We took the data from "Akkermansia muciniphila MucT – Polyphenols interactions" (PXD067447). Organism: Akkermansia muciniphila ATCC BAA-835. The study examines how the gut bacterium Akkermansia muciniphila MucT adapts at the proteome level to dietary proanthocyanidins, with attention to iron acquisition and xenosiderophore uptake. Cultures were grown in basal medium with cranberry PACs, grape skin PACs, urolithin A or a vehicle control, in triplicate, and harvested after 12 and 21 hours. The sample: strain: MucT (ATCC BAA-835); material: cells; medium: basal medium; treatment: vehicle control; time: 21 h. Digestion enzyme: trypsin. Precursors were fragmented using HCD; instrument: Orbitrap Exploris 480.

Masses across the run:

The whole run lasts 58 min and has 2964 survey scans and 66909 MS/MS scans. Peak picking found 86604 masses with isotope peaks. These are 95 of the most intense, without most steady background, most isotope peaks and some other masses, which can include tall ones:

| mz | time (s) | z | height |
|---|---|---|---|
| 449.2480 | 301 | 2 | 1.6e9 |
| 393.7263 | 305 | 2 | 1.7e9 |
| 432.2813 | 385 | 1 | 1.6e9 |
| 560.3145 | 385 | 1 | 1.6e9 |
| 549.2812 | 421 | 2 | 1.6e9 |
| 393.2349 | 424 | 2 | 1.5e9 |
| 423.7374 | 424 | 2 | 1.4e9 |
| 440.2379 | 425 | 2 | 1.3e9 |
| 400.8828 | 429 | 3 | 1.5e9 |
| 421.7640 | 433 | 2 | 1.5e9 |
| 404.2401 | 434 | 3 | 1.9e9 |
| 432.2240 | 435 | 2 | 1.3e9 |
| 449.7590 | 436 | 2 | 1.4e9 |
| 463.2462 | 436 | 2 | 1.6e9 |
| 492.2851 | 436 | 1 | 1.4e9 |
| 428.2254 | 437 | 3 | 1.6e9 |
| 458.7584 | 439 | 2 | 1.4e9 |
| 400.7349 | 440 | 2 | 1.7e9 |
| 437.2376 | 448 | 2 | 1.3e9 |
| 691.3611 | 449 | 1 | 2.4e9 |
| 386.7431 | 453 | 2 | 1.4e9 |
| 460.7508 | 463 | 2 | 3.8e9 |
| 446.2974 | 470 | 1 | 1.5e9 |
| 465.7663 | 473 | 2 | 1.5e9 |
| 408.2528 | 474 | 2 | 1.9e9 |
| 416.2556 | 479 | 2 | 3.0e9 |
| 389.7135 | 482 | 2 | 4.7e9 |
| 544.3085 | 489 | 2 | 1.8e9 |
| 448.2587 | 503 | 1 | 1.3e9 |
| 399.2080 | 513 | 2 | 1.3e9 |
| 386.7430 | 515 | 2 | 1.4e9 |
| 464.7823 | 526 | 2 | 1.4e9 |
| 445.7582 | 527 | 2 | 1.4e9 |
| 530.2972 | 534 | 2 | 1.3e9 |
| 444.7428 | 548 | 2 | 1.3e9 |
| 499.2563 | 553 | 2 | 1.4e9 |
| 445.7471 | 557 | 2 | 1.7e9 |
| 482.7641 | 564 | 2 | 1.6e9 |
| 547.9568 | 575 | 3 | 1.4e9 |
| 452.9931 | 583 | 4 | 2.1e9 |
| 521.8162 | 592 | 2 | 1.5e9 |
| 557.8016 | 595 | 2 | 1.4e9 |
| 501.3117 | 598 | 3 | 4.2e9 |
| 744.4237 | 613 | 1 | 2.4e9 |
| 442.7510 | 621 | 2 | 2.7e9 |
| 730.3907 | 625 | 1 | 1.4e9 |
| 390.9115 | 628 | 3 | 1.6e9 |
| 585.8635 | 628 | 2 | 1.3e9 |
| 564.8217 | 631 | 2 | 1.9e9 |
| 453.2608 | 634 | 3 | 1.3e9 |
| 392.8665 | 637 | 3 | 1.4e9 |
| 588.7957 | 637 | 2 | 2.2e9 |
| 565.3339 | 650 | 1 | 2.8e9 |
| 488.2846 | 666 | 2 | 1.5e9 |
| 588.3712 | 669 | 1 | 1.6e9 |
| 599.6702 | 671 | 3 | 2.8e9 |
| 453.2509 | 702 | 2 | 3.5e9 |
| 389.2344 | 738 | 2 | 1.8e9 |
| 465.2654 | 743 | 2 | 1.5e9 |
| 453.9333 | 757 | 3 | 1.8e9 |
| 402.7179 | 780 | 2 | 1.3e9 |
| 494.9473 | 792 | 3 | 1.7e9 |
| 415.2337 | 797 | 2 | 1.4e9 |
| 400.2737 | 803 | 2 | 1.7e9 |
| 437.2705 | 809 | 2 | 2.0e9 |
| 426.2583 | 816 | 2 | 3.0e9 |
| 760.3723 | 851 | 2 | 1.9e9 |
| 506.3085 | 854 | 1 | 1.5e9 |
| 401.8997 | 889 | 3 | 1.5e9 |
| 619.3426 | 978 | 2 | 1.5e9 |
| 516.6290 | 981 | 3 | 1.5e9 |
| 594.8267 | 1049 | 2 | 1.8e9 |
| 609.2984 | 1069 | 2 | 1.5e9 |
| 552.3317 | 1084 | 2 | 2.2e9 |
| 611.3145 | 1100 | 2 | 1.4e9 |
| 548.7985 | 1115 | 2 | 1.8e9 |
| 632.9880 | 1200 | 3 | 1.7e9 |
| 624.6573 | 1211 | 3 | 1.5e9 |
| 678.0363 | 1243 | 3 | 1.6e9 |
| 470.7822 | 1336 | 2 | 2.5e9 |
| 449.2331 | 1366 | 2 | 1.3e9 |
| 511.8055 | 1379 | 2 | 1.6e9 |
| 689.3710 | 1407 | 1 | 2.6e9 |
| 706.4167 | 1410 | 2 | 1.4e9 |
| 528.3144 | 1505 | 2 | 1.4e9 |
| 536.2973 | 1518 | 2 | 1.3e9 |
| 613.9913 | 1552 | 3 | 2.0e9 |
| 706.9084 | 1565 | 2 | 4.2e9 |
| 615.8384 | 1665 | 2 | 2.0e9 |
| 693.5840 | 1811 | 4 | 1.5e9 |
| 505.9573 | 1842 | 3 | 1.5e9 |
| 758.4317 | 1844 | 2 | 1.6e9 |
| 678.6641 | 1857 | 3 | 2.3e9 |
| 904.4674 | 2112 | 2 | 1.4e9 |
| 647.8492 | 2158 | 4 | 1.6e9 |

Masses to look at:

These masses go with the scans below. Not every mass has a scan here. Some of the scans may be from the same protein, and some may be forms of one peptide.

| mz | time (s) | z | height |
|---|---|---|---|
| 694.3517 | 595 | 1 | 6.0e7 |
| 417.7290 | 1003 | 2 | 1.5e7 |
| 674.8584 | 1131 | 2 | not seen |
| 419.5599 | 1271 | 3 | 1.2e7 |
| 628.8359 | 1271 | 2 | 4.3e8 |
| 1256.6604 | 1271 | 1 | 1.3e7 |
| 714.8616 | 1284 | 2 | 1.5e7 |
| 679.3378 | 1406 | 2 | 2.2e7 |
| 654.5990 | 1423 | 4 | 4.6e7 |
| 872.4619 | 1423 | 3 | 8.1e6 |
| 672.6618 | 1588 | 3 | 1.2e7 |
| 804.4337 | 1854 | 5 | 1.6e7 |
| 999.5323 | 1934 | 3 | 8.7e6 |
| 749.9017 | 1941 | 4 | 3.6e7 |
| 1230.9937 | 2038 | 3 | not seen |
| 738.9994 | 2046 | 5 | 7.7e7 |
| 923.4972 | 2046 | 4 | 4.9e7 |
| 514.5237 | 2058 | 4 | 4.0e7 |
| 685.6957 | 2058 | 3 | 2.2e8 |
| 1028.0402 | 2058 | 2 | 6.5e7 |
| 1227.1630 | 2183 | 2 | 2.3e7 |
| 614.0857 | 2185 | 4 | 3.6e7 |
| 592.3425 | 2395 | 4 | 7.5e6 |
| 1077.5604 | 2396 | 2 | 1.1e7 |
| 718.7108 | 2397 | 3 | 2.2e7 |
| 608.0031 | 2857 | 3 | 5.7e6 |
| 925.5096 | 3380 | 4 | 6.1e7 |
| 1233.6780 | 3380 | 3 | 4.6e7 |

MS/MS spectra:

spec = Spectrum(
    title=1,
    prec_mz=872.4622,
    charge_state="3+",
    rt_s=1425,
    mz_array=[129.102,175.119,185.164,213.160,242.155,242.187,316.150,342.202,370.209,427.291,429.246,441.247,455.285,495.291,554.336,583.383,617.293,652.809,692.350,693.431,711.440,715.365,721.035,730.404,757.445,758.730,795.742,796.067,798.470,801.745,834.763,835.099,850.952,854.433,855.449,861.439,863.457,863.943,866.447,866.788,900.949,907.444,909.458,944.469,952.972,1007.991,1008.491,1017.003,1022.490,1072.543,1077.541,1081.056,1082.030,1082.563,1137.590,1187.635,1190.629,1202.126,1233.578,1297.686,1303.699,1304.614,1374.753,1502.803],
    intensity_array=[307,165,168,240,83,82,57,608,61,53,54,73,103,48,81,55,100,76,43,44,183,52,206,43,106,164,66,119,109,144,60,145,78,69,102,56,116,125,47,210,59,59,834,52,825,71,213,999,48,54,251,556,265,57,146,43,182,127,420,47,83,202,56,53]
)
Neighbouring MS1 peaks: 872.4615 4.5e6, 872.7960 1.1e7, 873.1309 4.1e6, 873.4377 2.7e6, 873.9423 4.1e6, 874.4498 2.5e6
Top candidate: IVEIKQSPGSGYAAAGRAEIFASHR
Confidence: 90%
Protein: Oxaloacetate decarboxylase gamma chain (Amuc_0202, B2UM97)
Peak identities:
175.119 → y1+
185.164 → a2+
213.160 → b2+
242.187 → internal IK
342.202 → b3+
427.291 → a4+
455.285 → b4+
583.383 → b5+
693.431 → b6-H2O+
711.440 → b6+
730.404 → y6+
758.730 → y22+++
798.470 → b7+
801.745 → y23+++
834.763 → y24+++
835.099 → y24+++ isotope
866.788 → prec-NH3+++
900.949 → y18-NH3++
909.458 → y18++
952.972 → y19++
1007.991 → y20-H2O++
1008.491 → y20-NH3++
1017.003 → y20++
1072.543 → y21-NH3++
1081.056 → y21++
1137.590 → y22++
Likely also present: IQQALLGLDSDESVKK (2+, m/z 872.48): b3+ 370.209, b4+ 441.247, y10+ 1077.541, y11+ 1190.629, y13+ 1374.753, y14+ 1502.803

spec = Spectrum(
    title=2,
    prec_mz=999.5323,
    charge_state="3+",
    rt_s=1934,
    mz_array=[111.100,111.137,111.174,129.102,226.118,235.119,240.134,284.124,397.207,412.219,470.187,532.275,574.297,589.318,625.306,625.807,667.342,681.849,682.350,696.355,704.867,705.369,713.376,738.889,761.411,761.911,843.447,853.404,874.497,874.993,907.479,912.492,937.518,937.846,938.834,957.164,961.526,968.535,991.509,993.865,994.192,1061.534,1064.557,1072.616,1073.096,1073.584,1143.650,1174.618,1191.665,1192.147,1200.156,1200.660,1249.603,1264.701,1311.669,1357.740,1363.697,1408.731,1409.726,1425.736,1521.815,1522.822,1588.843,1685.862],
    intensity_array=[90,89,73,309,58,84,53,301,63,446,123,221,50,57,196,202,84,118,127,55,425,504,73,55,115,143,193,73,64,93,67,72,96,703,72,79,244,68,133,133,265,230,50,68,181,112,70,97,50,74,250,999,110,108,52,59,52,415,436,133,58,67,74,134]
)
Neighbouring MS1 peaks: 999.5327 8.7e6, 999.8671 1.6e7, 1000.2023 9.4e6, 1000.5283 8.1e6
Top candidate: DAPGEKPSAPIADLILPHLGANTREANTK
Confidence: 90%
Protein: D-3-phosphoglycerate dehydrogenase (Amuc_0705, B2UQ07)
Peak identities:
129.102 → y1-H2O+
226.118 → internal APG
284.124 → b3+
397.207 → internal PIAD
412.219 → internal PGEK
470.187 → b5+
532.275 → b11++
625.306 → b13++
625.807 → b13++ isotope
681.849 → b14++
682.350 → b14++ isotope
696.355 → y13-NH3++
704.867 → y13++
705.369 → y13++ isotope
761.411 → y14++
761.911 → y14++ isotope
853.404 → b9+
874.497 → y16++
874.993 → y16++ isotope
968.535 → b19++
993.865 → prec-NH3+++
994.192 → prec-NH3+++ isotope
1061.534 → y10+
1174.618 → y11+
1200.156 → y23++
1249.603 → b13+
1311.669 → y12+
1408.731 → y13+
1409.726 → y13+ isotope
1425.736 → b28++
1521.815 → y14+
1522.822 → y14+ isotope
1588.843 → b16+

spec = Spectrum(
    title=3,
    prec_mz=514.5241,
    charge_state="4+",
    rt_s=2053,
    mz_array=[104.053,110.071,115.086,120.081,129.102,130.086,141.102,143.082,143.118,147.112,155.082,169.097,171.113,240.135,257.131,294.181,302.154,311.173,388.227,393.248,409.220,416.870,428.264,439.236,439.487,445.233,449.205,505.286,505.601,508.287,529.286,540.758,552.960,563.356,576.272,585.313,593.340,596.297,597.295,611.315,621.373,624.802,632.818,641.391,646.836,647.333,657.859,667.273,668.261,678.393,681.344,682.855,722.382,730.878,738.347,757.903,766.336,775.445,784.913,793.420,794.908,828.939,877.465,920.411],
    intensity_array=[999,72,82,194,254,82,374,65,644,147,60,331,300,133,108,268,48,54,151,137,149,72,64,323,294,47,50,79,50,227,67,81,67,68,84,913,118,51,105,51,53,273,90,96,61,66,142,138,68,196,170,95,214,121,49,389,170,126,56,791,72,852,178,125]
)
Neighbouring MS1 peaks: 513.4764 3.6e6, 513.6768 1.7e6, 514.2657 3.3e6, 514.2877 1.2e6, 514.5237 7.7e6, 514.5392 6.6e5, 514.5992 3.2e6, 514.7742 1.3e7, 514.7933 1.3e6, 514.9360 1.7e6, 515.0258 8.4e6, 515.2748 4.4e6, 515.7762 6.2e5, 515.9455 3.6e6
Top candidate: GLMPAAAEESLREHGIVFK
Confidence: 99%
Protein: D-3-phosphoglycerate dehydrogenase (Amuc_0705, B2UQ07)
Peak identities:
104.053 → imm M
110.071 → imm H
115.086 → internal AA-CO
120.081 → imm F
129.102 → y1-H2O+
130.086 → y1-NH3+
141.102 → internal PA-CO
143.082 → internal AA
143.118 → a2+
147.112 → y1+
169.097 → internal PA
171.113 → b2+
240.135 → internal PAA
294.181 → y2+
302.154 → b3+
311.173 → internal PAAA
393.248 → y3+
439.236 → y16++++
439.487 → y16++++ isotope
505.601 → y13+++
529.286 → y14+++
552.960 → y15+++
563.356 → y5+
585.313 → y16+++
593.340 → y10++
657.859 → y11++
722.382 → y12++
738.347 → b14-NH3++
757.903 → y13++
784.913 → y14-NH3++
793.420 → y14++
828.939 → y15++
877.465 → y16++

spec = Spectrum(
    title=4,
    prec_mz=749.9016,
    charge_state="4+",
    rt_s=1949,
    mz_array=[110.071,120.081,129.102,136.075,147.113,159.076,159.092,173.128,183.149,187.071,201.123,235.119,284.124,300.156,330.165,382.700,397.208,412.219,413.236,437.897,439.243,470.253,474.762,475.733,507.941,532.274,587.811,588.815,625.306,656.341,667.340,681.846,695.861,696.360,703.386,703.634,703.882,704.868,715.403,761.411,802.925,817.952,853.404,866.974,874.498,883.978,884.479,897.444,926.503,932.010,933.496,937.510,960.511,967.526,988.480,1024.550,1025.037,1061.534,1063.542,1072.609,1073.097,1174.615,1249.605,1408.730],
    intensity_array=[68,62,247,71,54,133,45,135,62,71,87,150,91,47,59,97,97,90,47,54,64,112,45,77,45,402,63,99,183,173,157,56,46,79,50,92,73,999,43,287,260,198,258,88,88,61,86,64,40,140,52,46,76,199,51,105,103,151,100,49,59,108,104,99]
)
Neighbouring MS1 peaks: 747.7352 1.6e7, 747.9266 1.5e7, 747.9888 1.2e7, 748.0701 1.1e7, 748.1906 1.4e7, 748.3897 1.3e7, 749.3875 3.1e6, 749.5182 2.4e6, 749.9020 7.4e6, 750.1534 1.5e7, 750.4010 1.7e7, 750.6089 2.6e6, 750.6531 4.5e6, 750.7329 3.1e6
The same neutral mass as scan 2, at another charge and at about the same time. The peaks in common include that scan's b13++, b14++, y10+, y11+, y13+, y13++, y14++ and y16++.
Top candidate: DAPGEKPSAPIADLILPHLGANTREANTK
Confidence: 99%
Protein: D-3-phosphoglycerate dehydrogenase (Amuc_0705, B2UQ07)
Peak identities:
110.071 → imm H
129.102 → y1-H2O+
147.113 → y1+
159.076 → a2+
187.071 → b2+
235.119 → internal PH
284.124 → b3+
300.156 → internal IAD
397.208 → internal PIAD
412.219 → internal PGEK
437.897 → y12+++
470.253 → y13+++
475.733 → b10++
507.941 → y14+++
532.274 → b11++
587.811 → y11++
625.306 → b13++
656.341 → y12++
681.846 → b14++
695.861 → y13-H2O++
696.360 → y13-NH3++
703.386 → y27++++
703.634 → y27++++ isotope
703.882 → y27++++ 2nd isotope
704.868 → y13++
715.403 → y20+++
761.411 → y14++
817.952 → y15++
853.404 → b9+
874.498 → y16++
932.010 → y17++
937.510 → y27+++
967.526 → y18++
1061.534 → y10+
1063.542 → b11+
1174.615 → y11+
1249.605 → b13+
1408.730 → y13+

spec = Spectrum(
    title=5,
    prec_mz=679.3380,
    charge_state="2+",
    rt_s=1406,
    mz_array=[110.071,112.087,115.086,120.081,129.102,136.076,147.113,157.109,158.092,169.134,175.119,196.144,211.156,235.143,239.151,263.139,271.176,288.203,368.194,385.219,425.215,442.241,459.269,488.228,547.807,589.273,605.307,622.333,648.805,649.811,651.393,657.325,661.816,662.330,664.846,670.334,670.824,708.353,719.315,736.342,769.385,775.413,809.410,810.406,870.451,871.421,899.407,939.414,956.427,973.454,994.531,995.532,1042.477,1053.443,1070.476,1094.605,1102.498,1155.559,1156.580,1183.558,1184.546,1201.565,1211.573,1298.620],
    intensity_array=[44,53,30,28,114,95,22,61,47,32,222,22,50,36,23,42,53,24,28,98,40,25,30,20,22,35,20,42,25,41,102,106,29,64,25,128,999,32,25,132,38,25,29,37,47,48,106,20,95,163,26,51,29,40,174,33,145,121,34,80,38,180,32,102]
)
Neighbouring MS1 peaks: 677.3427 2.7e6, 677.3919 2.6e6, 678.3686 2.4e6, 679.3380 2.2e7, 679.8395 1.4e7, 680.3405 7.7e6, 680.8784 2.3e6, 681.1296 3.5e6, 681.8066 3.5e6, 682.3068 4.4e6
Top candidate: RVECTFYGNLR
Confidence: 99%
Protein: D-3-phosphoglycerate dehydrogenase (Amuc_0705, B2UQ07)
Peak identities:
112.087 → imm R-NH3
120.081 → imm F
136.076 → imm Y
157.109 → y1-H2O+
158.092 → y1-NH3+
175.119 → y1+
239.151 → b2-NH3+
271.176 → y2-NH3+
288.203 → y2+
368.194 → b3-NH3+
385.219 → b3+
442.241 → y4-NH3+
459.269 → y4+
488.228 → b4+
589.273 → b5+
605.307 → y5-NH3+
622.333 → y5+
670.334 → prec-H2O++
670.824 → prec-NH3++
708.353 → a6+
719.315 → b6-NH3+
736.342 → b6+
870.451 → y7+
899.407 → b7+
939.414 → b8-NH3+
956.427 → b8+
973.454 → y8+
1042.477 → a9+
1053.443 → b9-NH3+
1070.476 → b9+
1102.498 → y9+
1155.559 → a10+
1183.558 → b10+
1184.546 → y10-NH3+
1201.565 → y10+

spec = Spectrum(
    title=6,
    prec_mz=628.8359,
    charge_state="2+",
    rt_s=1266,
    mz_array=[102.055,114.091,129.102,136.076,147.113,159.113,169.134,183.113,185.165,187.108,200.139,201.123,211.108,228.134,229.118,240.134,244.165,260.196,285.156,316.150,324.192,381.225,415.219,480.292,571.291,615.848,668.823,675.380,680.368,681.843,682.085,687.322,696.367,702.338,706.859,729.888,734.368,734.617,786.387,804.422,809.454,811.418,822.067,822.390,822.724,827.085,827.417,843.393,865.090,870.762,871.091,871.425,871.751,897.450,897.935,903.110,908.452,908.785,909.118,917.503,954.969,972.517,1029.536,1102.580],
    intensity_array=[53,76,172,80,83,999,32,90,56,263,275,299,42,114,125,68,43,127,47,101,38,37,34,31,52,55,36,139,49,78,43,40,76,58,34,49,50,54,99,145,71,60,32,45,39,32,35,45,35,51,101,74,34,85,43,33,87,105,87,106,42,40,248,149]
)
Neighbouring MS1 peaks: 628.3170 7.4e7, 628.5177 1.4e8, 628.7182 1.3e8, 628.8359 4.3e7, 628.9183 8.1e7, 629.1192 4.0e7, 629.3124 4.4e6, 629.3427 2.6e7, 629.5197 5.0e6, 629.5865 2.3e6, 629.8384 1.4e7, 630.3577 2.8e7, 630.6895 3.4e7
Top candidate: NIGYLTDVHPK
Confidence: 99%
Protein: D-3-phosphoglycerate dehydrogenase (Amuc_0705, B2UQ07)
Peak identities:
129.102 → y1-H2O+
136.076 → imm Y
147.113 → y1+
200.139 → a2+
211.108 → b2-NH3+
228.134 → b2+
244.165 → y2+
285.156 → b3+
381.225 → y3+
480.292 → y4+
696.367 → y6+
809.454 → y7+
972.517 → y8+
1029.536 → y9+

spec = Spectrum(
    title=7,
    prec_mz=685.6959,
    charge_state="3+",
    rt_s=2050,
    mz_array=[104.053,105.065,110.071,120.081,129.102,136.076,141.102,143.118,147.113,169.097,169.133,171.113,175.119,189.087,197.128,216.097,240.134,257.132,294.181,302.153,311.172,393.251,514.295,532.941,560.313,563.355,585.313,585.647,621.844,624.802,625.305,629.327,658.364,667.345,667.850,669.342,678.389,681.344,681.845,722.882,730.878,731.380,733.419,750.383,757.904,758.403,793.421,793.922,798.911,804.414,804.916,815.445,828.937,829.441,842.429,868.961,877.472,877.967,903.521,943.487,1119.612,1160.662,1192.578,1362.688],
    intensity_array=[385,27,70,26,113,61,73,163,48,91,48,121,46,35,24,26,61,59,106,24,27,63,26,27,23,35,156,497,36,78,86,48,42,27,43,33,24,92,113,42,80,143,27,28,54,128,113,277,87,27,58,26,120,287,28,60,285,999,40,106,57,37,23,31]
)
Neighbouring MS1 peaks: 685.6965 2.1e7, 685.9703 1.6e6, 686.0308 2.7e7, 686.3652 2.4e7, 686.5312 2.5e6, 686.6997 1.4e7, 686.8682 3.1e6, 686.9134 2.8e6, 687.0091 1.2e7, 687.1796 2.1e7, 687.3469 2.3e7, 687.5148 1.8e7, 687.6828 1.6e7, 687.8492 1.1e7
The same neutral mass as scan 3, at another charge and at about the same time. Recurring here: scan 3's y2+, y3+, y5+, y13++, y14++, y15++, y16++ and y16+++.
Top candidate: GLMPAAAEESLREHGIVFK
Confidence: 99%
Protein: D-3-phosphoglycerate dehydrogenase (Amuc_0705, B2UQ07)
Peak identities:
104.053 → imm M
110.071 → imm H
120.081 → imm F
129.102 → y1-H2O+
143.118 → a2+
147.113 → y1+
171.113 → b2+
197.128 → y3++
240.134 → internal PAA
294.181 → y2+
302.153 → b3+
311.172 → internal PAAA
393.251 → y3+
563.355 → y5+
585.313 → y16+++
757.904 → y13++
793.421 → y14++
828.937 → y15++
877.472 → y16++

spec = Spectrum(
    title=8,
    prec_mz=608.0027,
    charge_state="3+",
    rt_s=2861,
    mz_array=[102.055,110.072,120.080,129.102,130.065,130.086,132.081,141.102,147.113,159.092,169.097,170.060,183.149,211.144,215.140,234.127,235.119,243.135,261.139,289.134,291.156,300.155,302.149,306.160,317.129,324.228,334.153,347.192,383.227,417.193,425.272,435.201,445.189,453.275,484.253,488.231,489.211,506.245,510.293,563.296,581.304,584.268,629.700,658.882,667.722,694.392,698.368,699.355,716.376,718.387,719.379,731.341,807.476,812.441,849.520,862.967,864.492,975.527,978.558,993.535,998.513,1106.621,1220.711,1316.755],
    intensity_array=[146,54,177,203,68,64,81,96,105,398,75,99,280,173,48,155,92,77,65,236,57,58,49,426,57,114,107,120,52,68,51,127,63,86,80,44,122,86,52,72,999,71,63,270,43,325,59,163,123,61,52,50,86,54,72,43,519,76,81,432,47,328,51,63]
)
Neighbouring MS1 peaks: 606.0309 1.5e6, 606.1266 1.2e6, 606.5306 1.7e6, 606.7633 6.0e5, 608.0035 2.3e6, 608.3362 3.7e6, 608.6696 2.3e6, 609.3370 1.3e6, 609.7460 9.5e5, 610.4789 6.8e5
Top candidate: WFTAPILEGLLPHAEK
Confidence: 99%
Protein: D-3-phosphoglycerate dehydrogenase (Amuc_0705, B2UQ07)
Peak identities:
102.055 → imm E
110.072 → imm H
120.080 → imm F
129.102 → y1-H2O+
130.065 → y2-NH3++
130.086 → y1-NH3+
141.102 → internal AP-CO
147.113 → y1+
159.092 → imm W
169.097 → internal AP
183.149 → internal PI-CO
211.144 → internal PI
215.140 → internal LE-CO
235.119 → internal PH
243.135 → internal LE
291.156 → y5++
300.155 → internal LEG
306.160 → a2+
324.228 → internal PIL
334.153 → b2+
347.192 → y3+
383.227 → internal TAPI
417.193 → b3-H2O+
435.201 → b3+
484.253 → y4+
488.231 → b4-H2O+
506.245 → b4+
510.293 → internal PILEG
563.296 → y5-H2O+
581.304 → y5+
658.882 → y12++
694.392 → y6+
698.368 → b6-H2O+
716.376 → b6+
807.476 → y7+
864.492 → y8+
975.527 → y9-H2O+
993.535 → y9+
1106.621 → y10+
1316.755 → y12+

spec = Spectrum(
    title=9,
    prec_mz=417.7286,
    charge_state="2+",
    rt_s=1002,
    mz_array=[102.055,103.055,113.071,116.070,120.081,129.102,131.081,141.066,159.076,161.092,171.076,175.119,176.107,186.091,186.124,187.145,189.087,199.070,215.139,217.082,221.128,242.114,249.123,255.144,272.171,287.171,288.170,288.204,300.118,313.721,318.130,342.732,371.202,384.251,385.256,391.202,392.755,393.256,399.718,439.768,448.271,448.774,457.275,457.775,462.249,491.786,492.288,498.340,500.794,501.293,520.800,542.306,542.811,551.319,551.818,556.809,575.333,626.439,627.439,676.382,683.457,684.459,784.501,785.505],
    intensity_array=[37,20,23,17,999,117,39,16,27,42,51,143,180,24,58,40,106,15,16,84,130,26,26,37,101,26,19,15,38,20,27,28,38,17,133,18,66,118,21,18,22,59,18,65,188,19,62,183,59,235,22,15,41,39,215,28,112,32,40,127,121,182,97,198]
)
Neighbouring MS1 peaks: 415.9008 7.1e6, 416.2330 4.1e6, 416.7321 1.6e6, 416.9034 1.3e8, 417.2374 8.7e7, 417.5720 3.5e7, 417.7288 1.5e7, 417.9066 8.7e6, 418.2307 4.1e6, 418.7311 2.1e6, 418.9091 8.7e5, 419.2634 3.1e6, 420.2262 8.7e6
Top candidate: GTTLC(+71.04)LR
Confidence: 40%
Protein: D-3-phosphoglycerate dehydrogenase (Amuc_0705, B2UQ07), if the peptide is right
Peak identities:
131.081 → a2+
141.066 → b2-H2O+
159.076 → b2+
175.119 → y1+
242.114 → b3-H2O+
288.170 → y4++
288.204 → y2+
462.249 → y3+
575.333 → y4+
676.382 → y5+

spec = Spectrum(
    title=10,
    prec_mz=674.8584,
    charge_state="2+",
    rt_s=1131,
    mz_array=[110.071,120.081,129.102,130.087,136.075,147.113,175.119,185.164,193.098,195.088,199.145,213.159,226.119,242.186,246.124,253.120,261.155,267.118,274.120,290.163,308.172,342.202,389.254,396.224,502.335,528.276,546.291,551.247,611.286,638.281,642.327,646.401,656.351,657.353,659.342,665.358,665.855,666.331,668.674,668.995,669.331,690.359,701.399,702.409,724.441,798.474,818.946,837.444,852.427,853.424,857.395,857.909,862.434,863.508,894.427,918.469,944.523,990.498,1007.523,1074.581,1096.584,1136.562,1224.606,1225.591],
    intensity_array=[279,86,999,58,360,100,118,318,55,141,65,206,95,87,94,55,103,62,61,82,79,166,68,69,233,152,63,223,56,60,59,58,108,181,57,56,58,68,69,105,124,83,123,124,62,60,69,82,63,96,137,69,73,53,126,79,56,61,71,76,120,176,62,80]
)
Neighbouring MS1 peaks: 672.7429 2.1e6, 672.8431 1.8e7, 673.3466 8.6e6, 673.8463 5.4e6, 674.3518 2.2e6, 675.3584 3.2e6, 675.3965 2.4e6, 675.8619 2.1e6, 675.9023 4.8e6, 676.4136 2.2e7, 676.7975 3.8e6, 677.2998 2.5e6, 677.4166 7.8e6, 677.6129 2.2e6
Relative to scan 1, the neutral mass is about 1266.66 Da lighter. The peaks in common include that scan's b2+, b3+ and b7+.
Top candidate: IVEIKQSPGSGYA
Confidence: 99%
Protein: Oxaloacetate decarboxylase gamma chain (Amuc_0202, B2UM97)
Peak identities:
136.075 → imm Y
185.164 → a2+
213.159 → b2+
253.120 → y2+
342.202 → b3+
551.247 → y6+
638.281 → y7+
665.855 → prec-H2O++
798.474 → b7+
894.427 → y9+
990.498 → y10-NH3+
1007.523 → y10+
1096.584 → b11+
1136.562 → y11+

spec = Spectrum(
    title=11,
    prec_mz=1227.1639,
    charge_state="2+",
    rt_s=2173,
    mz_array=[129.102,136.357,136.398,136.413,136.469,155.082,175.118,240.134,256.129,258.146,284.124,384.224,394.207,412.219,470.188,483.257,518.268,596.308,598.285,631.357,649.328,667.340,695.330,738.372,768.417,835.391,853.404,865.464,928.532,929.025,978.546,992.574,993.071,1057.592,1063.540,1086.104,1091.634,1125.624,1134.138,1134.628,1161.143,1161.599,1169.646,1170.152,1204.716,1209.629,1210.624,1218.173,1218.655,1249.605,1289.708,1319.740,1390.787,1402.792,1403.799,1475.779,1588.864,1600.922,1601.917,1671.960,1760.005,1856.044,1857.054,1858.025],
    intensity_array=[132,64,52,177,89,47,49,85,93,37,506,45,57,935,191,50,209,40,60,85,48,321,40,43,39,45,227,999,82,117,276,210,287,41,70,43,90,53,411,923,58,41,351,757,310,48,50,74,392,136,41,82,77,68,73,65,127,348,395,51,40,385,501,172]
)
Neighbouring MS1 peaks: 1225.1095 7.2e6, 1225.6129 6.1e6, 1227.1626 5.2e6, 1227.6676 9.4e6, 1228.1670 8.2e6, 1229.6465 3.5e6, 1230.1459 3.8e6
Relative to scan 2, this peptide measures about 543.26 Da lighter. Shared peaks include that scan's b3+, b5+, b9+, b13+ and b16+. Shifted by that mass: scan 2's y10+ to 518.268 (y5+ here), y11+ to 631.357 (y6+ here), y12+ to 768.417 (y7+ here), y13+ to 865.464 (y8+ here), y14+ to 978.546 (y9+ here).
Top candidate: DAPGEKPSAPIADLILPHLGANTR
Confidence: 99%
Protein: D-3-phosphoglycerate dehydrogenase (Amuc_0705, B2UQ07)
Peak identities:
155.082 → internal PG
175.118 → y1+
240.134 → internal EK-H2O
256.129 → a3+
258.146 → internal EK
284.124 → b3+
384.224 → internal KPSA
412.219 → internal PGEK
470.188 → b5+
518.268 → y5+
596.308 → internal PGEKPS
598.285 → b6+
631.357 → y6+
667.340 → a7+
695.330 → b7+
768.417 → y7+
835.391 → b9-H2O+
853.404 → b9+
865.464 → y8+
928.532 → y18++
978.546 → y9+
992.574 → y19++
993.071 → y19++ isotope
1063.540 → b11+
1091.634 → y10+
1125.624 → y22-NH3++
1134.138 → y22++
1161.143 → y23-NH3++
1169.646 → y23++
1170.152 → y23++ isotope
1204.716 → y11+
1218.173 → prec-H2O++
1218.655 → prec-NH3++
1249.605 → b13+
1319.740 → y12+
1390.787 → y13+
1475.779 → b15+
1588.864 → b16+
1600.922 → y15+
1601.917 → y15+ isotope
1671.960 → y16+
1856.044 → y18+
1857.054 → y18+ isotope

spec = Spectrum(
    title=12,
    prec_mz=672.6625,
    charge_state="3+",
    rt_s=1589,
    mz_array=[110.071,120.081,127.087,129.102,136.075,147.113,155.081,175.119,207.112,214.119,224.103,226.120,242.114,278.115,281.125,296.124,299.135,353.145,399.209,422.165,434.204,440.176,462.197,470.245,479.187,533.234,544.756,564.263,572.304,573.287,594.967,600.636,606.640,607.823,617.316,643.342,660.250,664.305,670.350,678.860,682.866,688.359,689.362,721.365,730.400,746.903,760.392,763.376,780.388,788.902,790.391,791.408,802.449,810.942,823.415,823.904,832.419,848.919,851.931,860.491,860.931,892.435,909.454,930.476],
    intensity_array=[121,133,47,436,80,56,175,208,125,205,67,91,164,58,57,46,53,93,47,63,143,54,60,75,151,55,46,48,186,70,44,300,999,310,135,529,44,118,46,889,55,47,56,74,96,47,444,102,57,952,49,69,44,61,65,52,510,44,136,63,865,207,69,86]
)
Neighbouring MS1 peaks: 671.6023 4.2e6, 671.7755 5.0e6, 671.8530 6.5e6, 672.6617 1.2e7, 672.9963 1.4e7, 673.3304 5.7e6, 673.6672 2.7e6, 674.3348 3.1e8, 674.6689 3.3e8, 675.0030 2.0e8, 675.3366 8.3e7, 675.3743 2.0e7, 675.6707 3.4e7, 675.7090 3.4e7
Compared with scan 1, the neutral mass is about 599.40 Da lighter. The peaks in common include that scan's y1+, y6+ and y18++.
Top candidate: (-17.03)-QSPGSGYAAAGRAEIFASHR
Confidence: 99%
Protein: Oxaloacetate decarboxylase gamma chain (Amuc_0202, B2UM97)
Peak identities:
110.071 → imm H
120.081 → imm F
127.087 → internal PG-CO
136.075 → imm Y
155.081 → internal PG
175.119 → y1+
214.119 → internal AAA
224.103 → internal SPG-H2O
242.114 → internal SPG
278.115 → b3-H2O+
296.124 → b3+
299.135 → internal PGSG
353.145 → b4+
399.209 → y3+
422.165 → b5-H2O+
440.176 → b5+
462.197 → internal PGSGY
470.245 → y4+
479.187 → b6-H2O+
533.234 → internal PGSGYA
572.304 → y10++
606.640 → y18+++
607.823 → y11++
617.316 → y5+
643.342 → y12++
670.350 → y13-NH3++
678.860 → y13++
730.400 → y6+
760.392 → y14++
780.388 → y15-NH3++
788.902 → y15++
823.415 → y16-H2O++
823.904 → y16-NH3++
832.419 → y16++
851.931 → y17-H2O++
860.931 → y17++
909.454 → y18++
930.476 → y8+

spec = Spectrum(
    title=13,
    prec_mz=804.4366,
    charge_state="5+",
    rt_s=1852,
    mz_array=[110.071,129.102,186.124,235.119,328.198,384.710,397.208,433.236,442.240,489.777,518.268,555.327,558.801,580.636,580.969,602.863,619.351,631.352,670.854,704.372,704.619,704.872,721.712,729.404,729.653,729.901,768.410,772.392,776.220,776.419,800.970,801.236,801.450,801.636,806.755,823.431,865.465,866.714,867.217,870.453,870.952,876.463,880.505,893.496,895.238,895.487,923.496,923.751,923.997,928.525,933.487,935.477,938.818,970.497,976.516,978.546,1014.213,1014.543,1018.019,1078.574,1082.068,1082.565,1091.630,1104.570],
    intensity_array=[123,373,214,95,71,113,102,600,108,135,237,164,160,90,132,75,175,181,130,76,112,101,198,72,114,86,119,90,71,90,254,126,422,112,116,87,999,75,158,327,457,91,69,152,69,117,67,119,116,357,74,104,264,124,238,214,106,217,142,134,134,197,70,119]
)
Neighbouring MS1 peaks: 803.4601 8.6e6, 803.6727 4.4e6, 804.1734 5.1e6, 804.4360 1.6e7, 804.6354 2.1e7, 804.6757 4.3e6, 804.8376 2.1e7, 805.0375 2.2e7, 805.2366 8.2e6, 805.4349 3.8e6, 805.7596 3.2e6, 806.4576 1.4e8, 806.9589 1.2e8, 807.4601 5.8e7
Relative to scan 11, this peptide measures about 1564.83 Da heavier. Shared peaks include scan 11's y5+, y6+, y7+, y8+, y9+, y10+ and y18++.
Top candidate: AAGKNIGYLTDVHPKDAPGEKPSAPIADLILPHLGANTR
Confidence: 90%
Protein: D-3-phosphoglycerate dehydrogenase (Amuc_0705, B2UQ07)
Peak identities:
110.071 → imm H
186.124 → internal GK
235.119 → internal HP
328.198 → b4+
384.710 → y7++
397.208 → internal PIAD
433.236 → y8++
442.240 → b5+
489.777 → y9++
518.268 → y5+
555.327 → b6+
602.863 → y11++
619.351 → y18+++
631.352 → y6+
670.854 → b13++
721.712 → b21+++
768.410 → y7+
800.970 → y15++
806.755 → b24+++
865.465 → y8+
876.463 → b17++
893.496 → y26+++
928.525 → y18++
938.818 → b28+++
976.516 → b29+++
978.546 → y9+
1014.213 → b30+++
1014.543 → b30+++ isotope
1018.019 → b20++
1082.068 → b21++
1082.565 → b21++ isotope
1091.630 → y10+
1104.570 → b11+

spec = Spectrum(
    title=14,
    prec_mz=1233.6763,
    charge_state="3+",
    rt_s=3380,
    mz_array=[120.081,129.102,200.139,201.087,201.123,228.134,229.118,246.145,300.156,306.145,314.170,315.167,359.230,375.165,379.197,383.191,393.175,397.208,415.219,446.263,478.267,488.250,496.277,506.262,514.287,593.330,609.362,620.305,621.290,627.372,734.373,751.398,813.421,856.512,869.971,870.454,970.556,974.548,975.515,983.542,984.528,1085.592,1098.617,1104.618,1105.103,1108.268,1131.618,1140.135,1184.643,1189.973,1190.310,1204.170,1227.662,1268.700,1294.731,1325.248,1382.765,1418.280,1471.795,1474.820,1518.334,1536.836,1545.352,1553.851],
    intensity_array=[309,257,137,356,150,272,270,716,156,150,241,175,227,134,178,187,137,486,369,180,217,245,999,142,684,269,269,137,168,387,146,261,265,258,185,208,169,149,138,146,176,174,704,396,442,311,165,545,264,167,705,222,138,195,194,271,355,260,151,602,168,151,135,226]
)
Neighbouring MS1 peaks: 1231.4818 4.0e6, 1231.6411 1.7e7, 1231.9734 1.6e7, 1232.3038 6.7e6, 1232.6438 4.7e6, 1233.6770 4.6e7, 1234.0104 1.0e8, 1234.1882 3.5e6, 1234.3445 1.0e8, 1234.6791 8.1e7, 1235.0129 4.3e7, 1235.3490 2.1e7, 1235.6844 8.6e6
Top candidate: EALTVIKTNQPVSDELLDKIAKEIDAISAFSLNL
Confidence: 98%
Protein: D-3-phosphoglycerate dehydrogenase (Amuc_0705, B2UQ07)
Peak identities:
120.081 → imm F
200.139 → internal AK
201.087 → b2+
201.123 → internal TV
228.134 → y2-H2O+
229.118 → y2-NH3+
246.145 → y2+
300.156 → internal IDA
306.145 → internal SAF
314.170 → b3+
315.167 → internal SLN
359.230 → y3+
393.175 → internal SAFS
397.208 → b4-H2O+
415.219 → b4+
446.263 → y4+
496.277 → b5-H2O+
514.287 → b5+
593.330 → y5+
609.362 → b6-H2O+
627.372 → b6+
734.373 → y7-NH3+
751.398 → y7+
813.421 → b15++
856.512 → b8+
869.971 → b16++
970.556 → b9+
975.515 → b18-NH3++
1098.617 → b10+
1104.618 → b20++
1131.618 → b21-NH3++
1140.135 → b21++
1204.170 → b22++
1227.662 → prec-H2O+++
1268.700 → b23++
1294.731 → b12+
1325.248 → b24++
1382.765 → b25++
1418.280 → b26++
1474.820 → b27++
1518.334 → b28++
1536.836 → y28++
1545.352 → b29-NH3++
1553.851 → b29++

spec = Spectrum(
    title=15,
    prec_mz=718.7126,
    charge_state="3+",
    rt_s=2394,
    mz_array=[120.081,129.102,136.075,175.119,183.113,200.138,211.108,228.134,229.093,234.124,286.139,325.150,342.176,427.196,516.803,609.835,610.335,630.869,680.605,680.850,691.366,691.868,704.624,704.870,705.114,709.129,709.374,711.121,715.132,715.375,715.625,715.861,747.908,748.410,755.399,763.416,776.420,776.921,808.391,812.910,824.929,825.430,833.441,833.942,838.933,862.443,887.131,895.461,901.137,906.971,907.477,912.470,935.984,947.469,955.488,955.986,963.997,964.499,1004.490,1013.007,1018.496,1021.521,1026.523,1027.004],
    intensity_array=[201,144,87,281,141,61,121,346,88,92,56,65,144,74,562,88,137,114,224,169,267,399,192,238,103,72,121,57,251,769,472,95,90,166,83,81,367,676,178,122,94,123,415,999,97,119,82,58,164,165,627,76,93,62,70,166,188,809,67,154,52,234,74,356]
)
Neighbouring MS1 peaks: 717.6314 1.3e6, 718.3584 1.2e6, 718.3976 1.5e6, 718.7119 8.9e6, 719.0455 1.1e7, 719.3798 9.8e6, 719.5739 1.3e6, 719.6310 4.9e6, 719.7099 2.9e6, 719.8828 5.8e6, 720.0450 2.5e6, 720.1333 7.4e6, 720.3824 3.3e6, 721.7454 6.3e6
Top candidate: LNNFNGLYADLRGTTLCLR
Confidence: 99%
Protein: D-3-phosphoglycerate dehydrogenase (Amuc_0705, B2UQ07)
Peak identities:
120.081 → imm F
136.075 → imm Y
175.119 → y1+
200.138 → a2+
211.108 → b2-NH3+
228.134 → b2+
325.150 → b3-NH3+
342.176 → b3+
516.803 → y9++
609.835 → y11++
691.366 → y12++
691.868 → y12++ isotope
715.861 → b13-H2O++
747.908 → y13++
763.416 → y7+
776.420 → y14++
776.921 → y14++ isotope
824.929 → y15-NH3++
825.430 → y15-NH3++ isotope
833.441 → y15++
906.971 → y16++
955.488 → y17-NH3++
963.997 → y17++

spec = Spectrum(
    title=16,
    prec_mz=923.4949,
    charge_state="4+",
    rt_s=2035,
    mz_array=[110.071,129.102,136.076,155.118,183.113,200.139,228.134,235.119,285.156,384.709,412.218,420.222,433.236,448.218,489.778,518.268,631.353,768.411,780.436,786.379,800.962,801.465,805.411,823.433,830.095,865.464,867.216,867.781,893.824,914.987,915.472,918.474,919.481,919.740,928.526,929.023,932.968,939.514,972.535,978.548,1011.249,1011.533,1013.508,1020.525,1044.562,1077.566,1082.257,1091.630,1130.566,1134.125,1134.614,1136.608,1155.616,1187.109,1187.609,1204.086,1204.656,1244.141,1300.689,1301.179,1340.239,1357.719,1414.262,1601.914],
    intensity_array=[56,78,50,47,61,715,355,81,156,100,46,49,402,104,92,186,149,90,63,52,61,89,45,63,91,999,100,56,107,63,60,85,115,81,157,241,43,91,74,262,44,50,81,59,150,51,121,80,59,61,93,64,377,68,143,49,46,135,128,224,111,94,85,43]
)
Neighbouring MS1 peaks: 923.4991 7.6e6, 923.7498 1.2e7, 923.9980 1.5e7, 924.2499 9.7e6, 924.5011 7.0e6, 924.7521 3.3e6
Compared with scan 13, the neutral mass is about 327.20 Da lighter. The peaks in common include scan 13's y7++, y8+, y8++, y9+, y9++, y10+, y15++ and y18++. Moved by the same mass, divided by the ion's charge: scan 13's b6+ to 228.134 (b2+ here), b21++ to 918.474 (b17++ here).
Top candidate: NIGYLTDVHPKDAPGEKPSAPIADLILPHLGANTR
Confidence: 90%
Protein: D-3-phosphoglycerate dehydrogenase (Amuc_0705, B2UQ07)
Peak identities:
110.071 → imm H
136.076 → imm Y
200.139 → a2+
228.134 → b2+
235.119 → internal HP
285.156 → b3+
384.709 → y7++
412.218 → internal PKDA
420.222 → a4+
433.236 → y8++
448.218 → b4+
489.778 → y9++
518.268 → y5+
631.353 → y6+
768.411 → y7+
800.962 → y15++
801.465 → y15++ isotope
865.464 → y8+
918.474 → b17++
928.526 → y18++
929.023 → y18++ isotope
978.548 → y9+
1013.508 → b9+
1091.630 → y10+
1134.125 → y22++
1244.141 → b24++

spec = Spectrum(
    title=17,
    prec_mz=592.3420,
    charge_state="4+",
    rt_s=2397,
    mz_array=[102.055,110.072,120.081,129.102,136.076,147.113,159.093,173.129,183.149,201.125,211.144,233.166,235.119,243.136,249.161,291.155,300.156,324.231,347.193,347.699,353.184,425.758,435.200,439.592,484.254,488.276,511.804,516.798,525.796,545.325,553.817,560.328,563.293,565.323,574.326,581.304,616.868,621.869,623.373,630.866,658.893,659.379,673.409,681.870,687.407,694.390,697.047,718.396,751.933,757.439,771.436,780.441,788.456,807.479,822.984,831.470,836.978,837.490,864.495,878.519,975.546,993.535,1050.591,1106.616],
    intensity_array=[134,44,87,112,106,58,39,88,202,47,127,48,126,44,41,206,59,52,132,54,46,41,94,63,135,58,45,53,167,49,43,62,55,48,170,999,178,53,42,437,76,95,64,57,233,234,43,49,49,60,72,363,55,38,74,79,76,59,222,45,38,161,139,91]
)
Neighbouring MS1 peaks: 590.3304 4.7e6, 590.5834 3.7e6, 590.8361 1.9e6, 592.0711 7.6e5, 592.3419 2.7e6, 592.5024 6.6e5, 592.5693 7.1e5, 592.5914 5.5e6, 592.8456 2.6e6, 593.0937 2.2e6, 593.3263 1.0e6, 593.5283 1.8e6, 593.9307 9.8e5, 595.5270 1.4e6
Compared with scan 8, this peptide measures about 544.35 Da heavier. Recurring here: scan 8's y5+, y5++, y6+, y7+, y8+, y9+, y10+ and y12++. Shifted by that mass: scan 8's b4+ to 1050.591 (b8+ here).
Top candidate: IFRKWFTAPILEGLLPHAEK
Confidence: 99%
Protein: D-3-phosphoglycerate dehydrogenase (Amuc_0705, B2UQ07)
Peak identities:
102.055 → imm E
110.072 → imm H
120.081 → imm F
129.102 → y1-H2O+
147.113 → y1+
159.093 → imm W
183.149 → internal PI-CO
211.144 → internal PI
233.166 → a2+
235.119 → internal PH
243.136 → internal LE
291.155 → y5++
300.156 → internal LEG
324.231 → internal PIL
347.193 → y3+
347.699 → y6++
435.200 → internal WFT
439.592 → y12+++
484.254 → y4+
488.276 → y17++++
516.798 → b8-H2O++
525.796 → b8++
553.817 → y10++
563.293 → y5-H2O+
565.323 → b9-H2O++
574.326 → b9++
581.304 → y5+
621.869 → b10-H2O++
623.373 → internal PILEGL
630.866 → b10++
658.893 → y12++
687.407 → b11++
694.390 → y6+
751.933 → b12++
771.436 → b13-H2O++
780.441 → b13++
807.479 → y7+
836.978 → b14++
864.495 → y8+
975.546 → y17++
993.535 → y9+
1050.591 → b8+
1106.616 → y10+

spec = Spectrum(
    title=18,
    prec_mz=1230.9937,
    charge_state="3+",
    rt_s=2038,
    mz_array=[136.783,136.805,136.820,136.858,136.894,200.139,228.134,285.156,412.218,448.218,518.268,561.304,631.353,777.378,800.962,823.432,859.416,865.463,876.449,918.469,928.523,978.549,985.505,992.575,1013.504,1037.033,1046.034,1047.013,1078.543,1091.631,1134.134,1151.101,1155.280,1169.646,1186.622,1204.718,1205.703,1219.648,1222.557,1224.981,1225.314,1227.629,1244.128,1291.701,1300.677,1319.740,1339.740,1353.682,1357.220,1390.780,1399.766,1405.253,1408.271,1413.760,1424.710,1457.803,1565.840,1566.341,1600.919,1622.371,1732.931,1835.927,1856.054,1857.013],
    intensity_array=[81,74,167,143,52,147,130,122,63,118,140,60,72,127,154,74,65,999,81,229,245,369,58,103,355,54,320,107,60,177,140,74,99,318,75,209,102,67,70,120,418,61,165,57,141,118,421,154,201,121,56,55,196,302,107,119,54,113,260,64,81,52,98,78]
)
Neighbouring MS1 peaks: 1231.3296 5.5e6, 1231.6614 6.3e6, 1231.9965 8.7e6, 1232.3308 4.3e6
Same neutral mass as scan 16, in a different charge state and at about the same time. Recurring here: scan 16's y5+, y6+, y8+, y9+, y10+, y15++, y18++ and y22++.
Top candidate: NIGYLTDVHPKDAPGEKPSAPIADLILPHLGANTR
Confidence: 99%
Protein: D-3-phosphoglycerate dehydrogenase (Amuc_0705, B2UQ07)
Peak identities:
200.139 → a2+
228.134 → b2+
285.156 → b3+
412.218 → internal PKDA
448.218 → b4+
518.268 → y5+
561.304 → b5+
631.353 → y6+
777.378 → b7+
800.962 → y15++
859.416 → b8-NH3+
865.463 → y8+
876.449 → b8+
918.469 → b17++
928.523 → y18++
978.549 → y9+
985.505 → a9+
992.575 → y19++
1013.504 → b9+
1037.033 → b20-H2O++
1046.034 → b20++
1091.631 → y10+
1134.134 → y22++
1151.101 → b22++
1155.280 → y33+++
1169.646 → y23++
1186.622 → b23++
1204.718 → y11+
1224.981 → prec-H2O+++
1225.314 → prec-NH3+++
1244.128 → b24++
1300.677 → b25++
1319.740 → y12+
1339.740 → y26++
1353.682 → b12+
1357.220 → b26++
1390.780 → y13+
1399.766 → y27-NH3++
1405.253 → b27-NH3++
1408.271 → y27++
1413.760 → b27++
1424.710 → b13+
1457.803 → y28++
1565.840 → y30++
1566.341 → y30++ isotope
1600.919 → y15+
1622.371 → y31++
1835.927 → b17+
1856.054 → y18+

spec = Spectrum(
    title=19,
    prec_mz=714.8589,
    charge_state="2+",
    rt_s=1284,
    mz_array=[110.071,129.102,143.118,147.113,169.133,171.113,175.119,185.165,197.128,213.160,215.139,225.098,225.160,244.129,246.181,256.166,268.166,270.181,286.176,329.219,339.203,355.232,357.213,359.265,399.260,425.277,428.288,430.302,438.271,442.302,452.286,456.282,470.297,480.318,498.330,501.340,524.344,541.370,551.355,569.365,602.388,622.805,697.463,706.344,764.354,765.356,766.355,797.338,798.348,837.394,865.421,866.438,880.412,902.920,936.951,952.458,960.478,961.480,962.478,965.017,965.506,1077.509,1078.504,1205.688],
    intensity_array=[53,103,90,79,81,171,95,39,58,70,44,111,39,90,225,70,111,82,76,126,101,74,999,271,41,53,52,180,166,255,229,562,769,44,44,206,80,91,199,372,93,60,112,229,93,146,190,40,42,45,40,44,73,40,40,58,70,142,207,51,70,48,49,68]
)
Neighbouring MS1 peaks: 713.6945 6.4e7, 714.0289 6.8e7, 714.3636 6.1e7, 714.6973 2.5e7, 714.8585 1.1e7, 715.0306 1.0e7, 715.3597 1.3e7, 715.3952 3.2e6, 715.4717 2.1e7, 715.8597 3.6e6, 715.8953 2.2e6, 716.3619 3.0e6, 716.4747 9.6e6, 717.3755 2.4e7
Top candidate: not identified

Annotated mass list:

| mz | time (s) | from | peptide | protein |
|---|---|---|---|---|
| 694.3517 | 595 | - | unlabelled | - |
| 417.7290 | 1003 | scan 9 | GTTLC(+71.04)LR (only a guess) | D-3-phosphoglycerate dehydrogenase (B2UQ07), if the peptide is right |
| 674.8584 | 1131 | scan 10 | IVEIKQSPGSGYA | Oxaloacetate decarboxylase gamma chain (B2UM97) |
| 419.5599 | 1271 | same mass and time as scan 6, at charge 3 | NIGYLTDVHPK | D-3-phosphoglycerate dehydrogenase (B2UQ07) |
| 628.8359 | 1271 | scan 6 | NIGYLTDVHPK | D-3-phosphoglycerate dehydrogenase (B2UQ07) |
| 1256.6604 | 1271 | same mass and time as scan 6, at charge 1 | NIGYLTDVHPK | D-3-phosphoglycerate dehydrogenase (B2UQ07) |
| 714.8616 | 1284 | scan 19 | unlabelled | - |
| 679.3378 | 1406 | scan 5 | RVECTFYGNLR | D-3-phosphoglycerate dehydrogenase (B2UQ07) |
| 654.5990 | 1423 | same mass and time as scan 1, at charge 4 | IVEIKQSPGSGYAAAGRAEIFASHR | Oxaloacetate decarboxylase gamma chain (B2UM97) |
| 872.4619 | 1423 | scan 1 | IVEIKQSPGSGYAAAGRAEIFASHR | Oxaloacetate decarboxylase gamma chain (B2UM97) |
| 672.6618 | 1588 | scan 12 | (-17.03)-QSPGSGYAAAGRAEIFASHR | Oxaloacetate decarboxylase gamma chain (B2UM97) |
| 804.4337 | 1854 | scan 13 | AAGKNIGYLTDVHPKDAPGEKPSAPIADLILPHLGANTR | D-3-phosphoglycerate dehydrogenase (B2UQ07) |
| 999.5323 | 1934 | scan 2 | DAPGEKPSAPIADLILPHLGANTREANTK | D-3-phosphoglycerate dehydrogenase (B2UQ07) |
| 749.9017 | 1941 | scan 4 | DAPGEKPSAPIADLILPHLGANTREANTK | D-3-phosphoglycerate dehydrogenase (B2UQ07) |
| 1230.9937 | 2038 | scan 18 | NIGYLTDVHPKDAPGEKPSAPIADLILPHLGANTR | D-3-phosphoglycerate dehydrogenase (B2UQ07) |
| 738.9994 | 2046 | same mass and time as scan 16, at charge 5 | NIGYLTDVHPKDAPGEKPSAPIADLILPHLGANTR | D-3-phosphoglycerate dehydrogenase (B2UQ07) |
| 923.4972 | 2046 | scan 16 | NIGYLTDVHPKDAPGEKPSAPIADLILPHLGANTR | D-3-phosphoglycerate dehydrogenase (B2UQ07) |
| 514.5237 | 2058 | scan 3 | GLMPAAAEESLREHGIVFK | D-3-phosphoglycerate dehydrogenase (B2UQ07) |
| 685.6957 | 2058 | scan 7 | GLMPAAAEESLREHGIVFK | D-3-phosphoglycerate dehydrogenase (B2UQ07) |
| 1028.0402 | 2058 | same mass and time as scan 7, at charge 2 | GLMPAAAEESLREHGIVFK | D-3-phosphoglycerate dehydrogenase (B2UQ07) |
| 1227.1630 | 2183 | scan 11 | DAPGEKPSAPIADLILPHLGANTR | D-3-phosphoglycerate dehydrogenase (B2UQ07) |
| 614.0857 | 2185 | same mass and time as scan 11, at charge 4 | DAPGEKPSAPIADLILPHLGANTR | D-3-phosphoglycerate dehydrogenase (B2UQ07) |
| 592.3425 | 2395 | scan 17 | IFRKWFTAPILEGLLPHAEK | D-3-phosphoglycerate dehydrogenase (B2UQ07) |
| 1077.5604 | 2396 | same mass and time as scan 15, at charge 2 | LNNFNGLYADLRGTTLCLR | D-3-phosphoglycerate dehydrogenase (B2UQ07) |
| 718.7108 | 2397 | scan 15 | LNNFNGLYADLRGTTLCLR | D-3-phosphoglycerate dehydrogenase (B2UQ07) |
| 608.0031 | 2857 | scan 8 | WFTAPILEGLLPHAEK | D-3-phosphoglycerate dehydrogenase (B2UQ07) |
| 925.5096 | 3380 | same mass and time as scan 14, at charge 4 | EALTVIKTNQPVSDELLDKIAKEIDAISAFSLNL | D-3-phosphoglycerate dehydrogenase (B2UQ07) |
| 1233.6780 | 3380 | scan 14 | EALTVIKTNQPVSDELLDKIAKEIDAISAFSLNL | D-3-phosphoglycerate dehydrogenase (B2UQ07) |

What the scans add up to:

- Scans 1, 10 and 12: 3 peptides of Oxaloacetate decarboxylase gamma chain (Amuc_0202, B2UM97). These scans cover residues 121-145 of its 150 residues.
- Scans 2, 3, 4, 5, 6, 7, 8, 11, 13, 14, 15, 16, 17 and 18: 11 peptides of D-3-phosphoglycerate dehydrogenase (Amuc_0705, B2UQ07). These scans cover residues 244-287, 343-392, 437-455 and 490-523 of its 523 residues. Scan 9 may belong here too.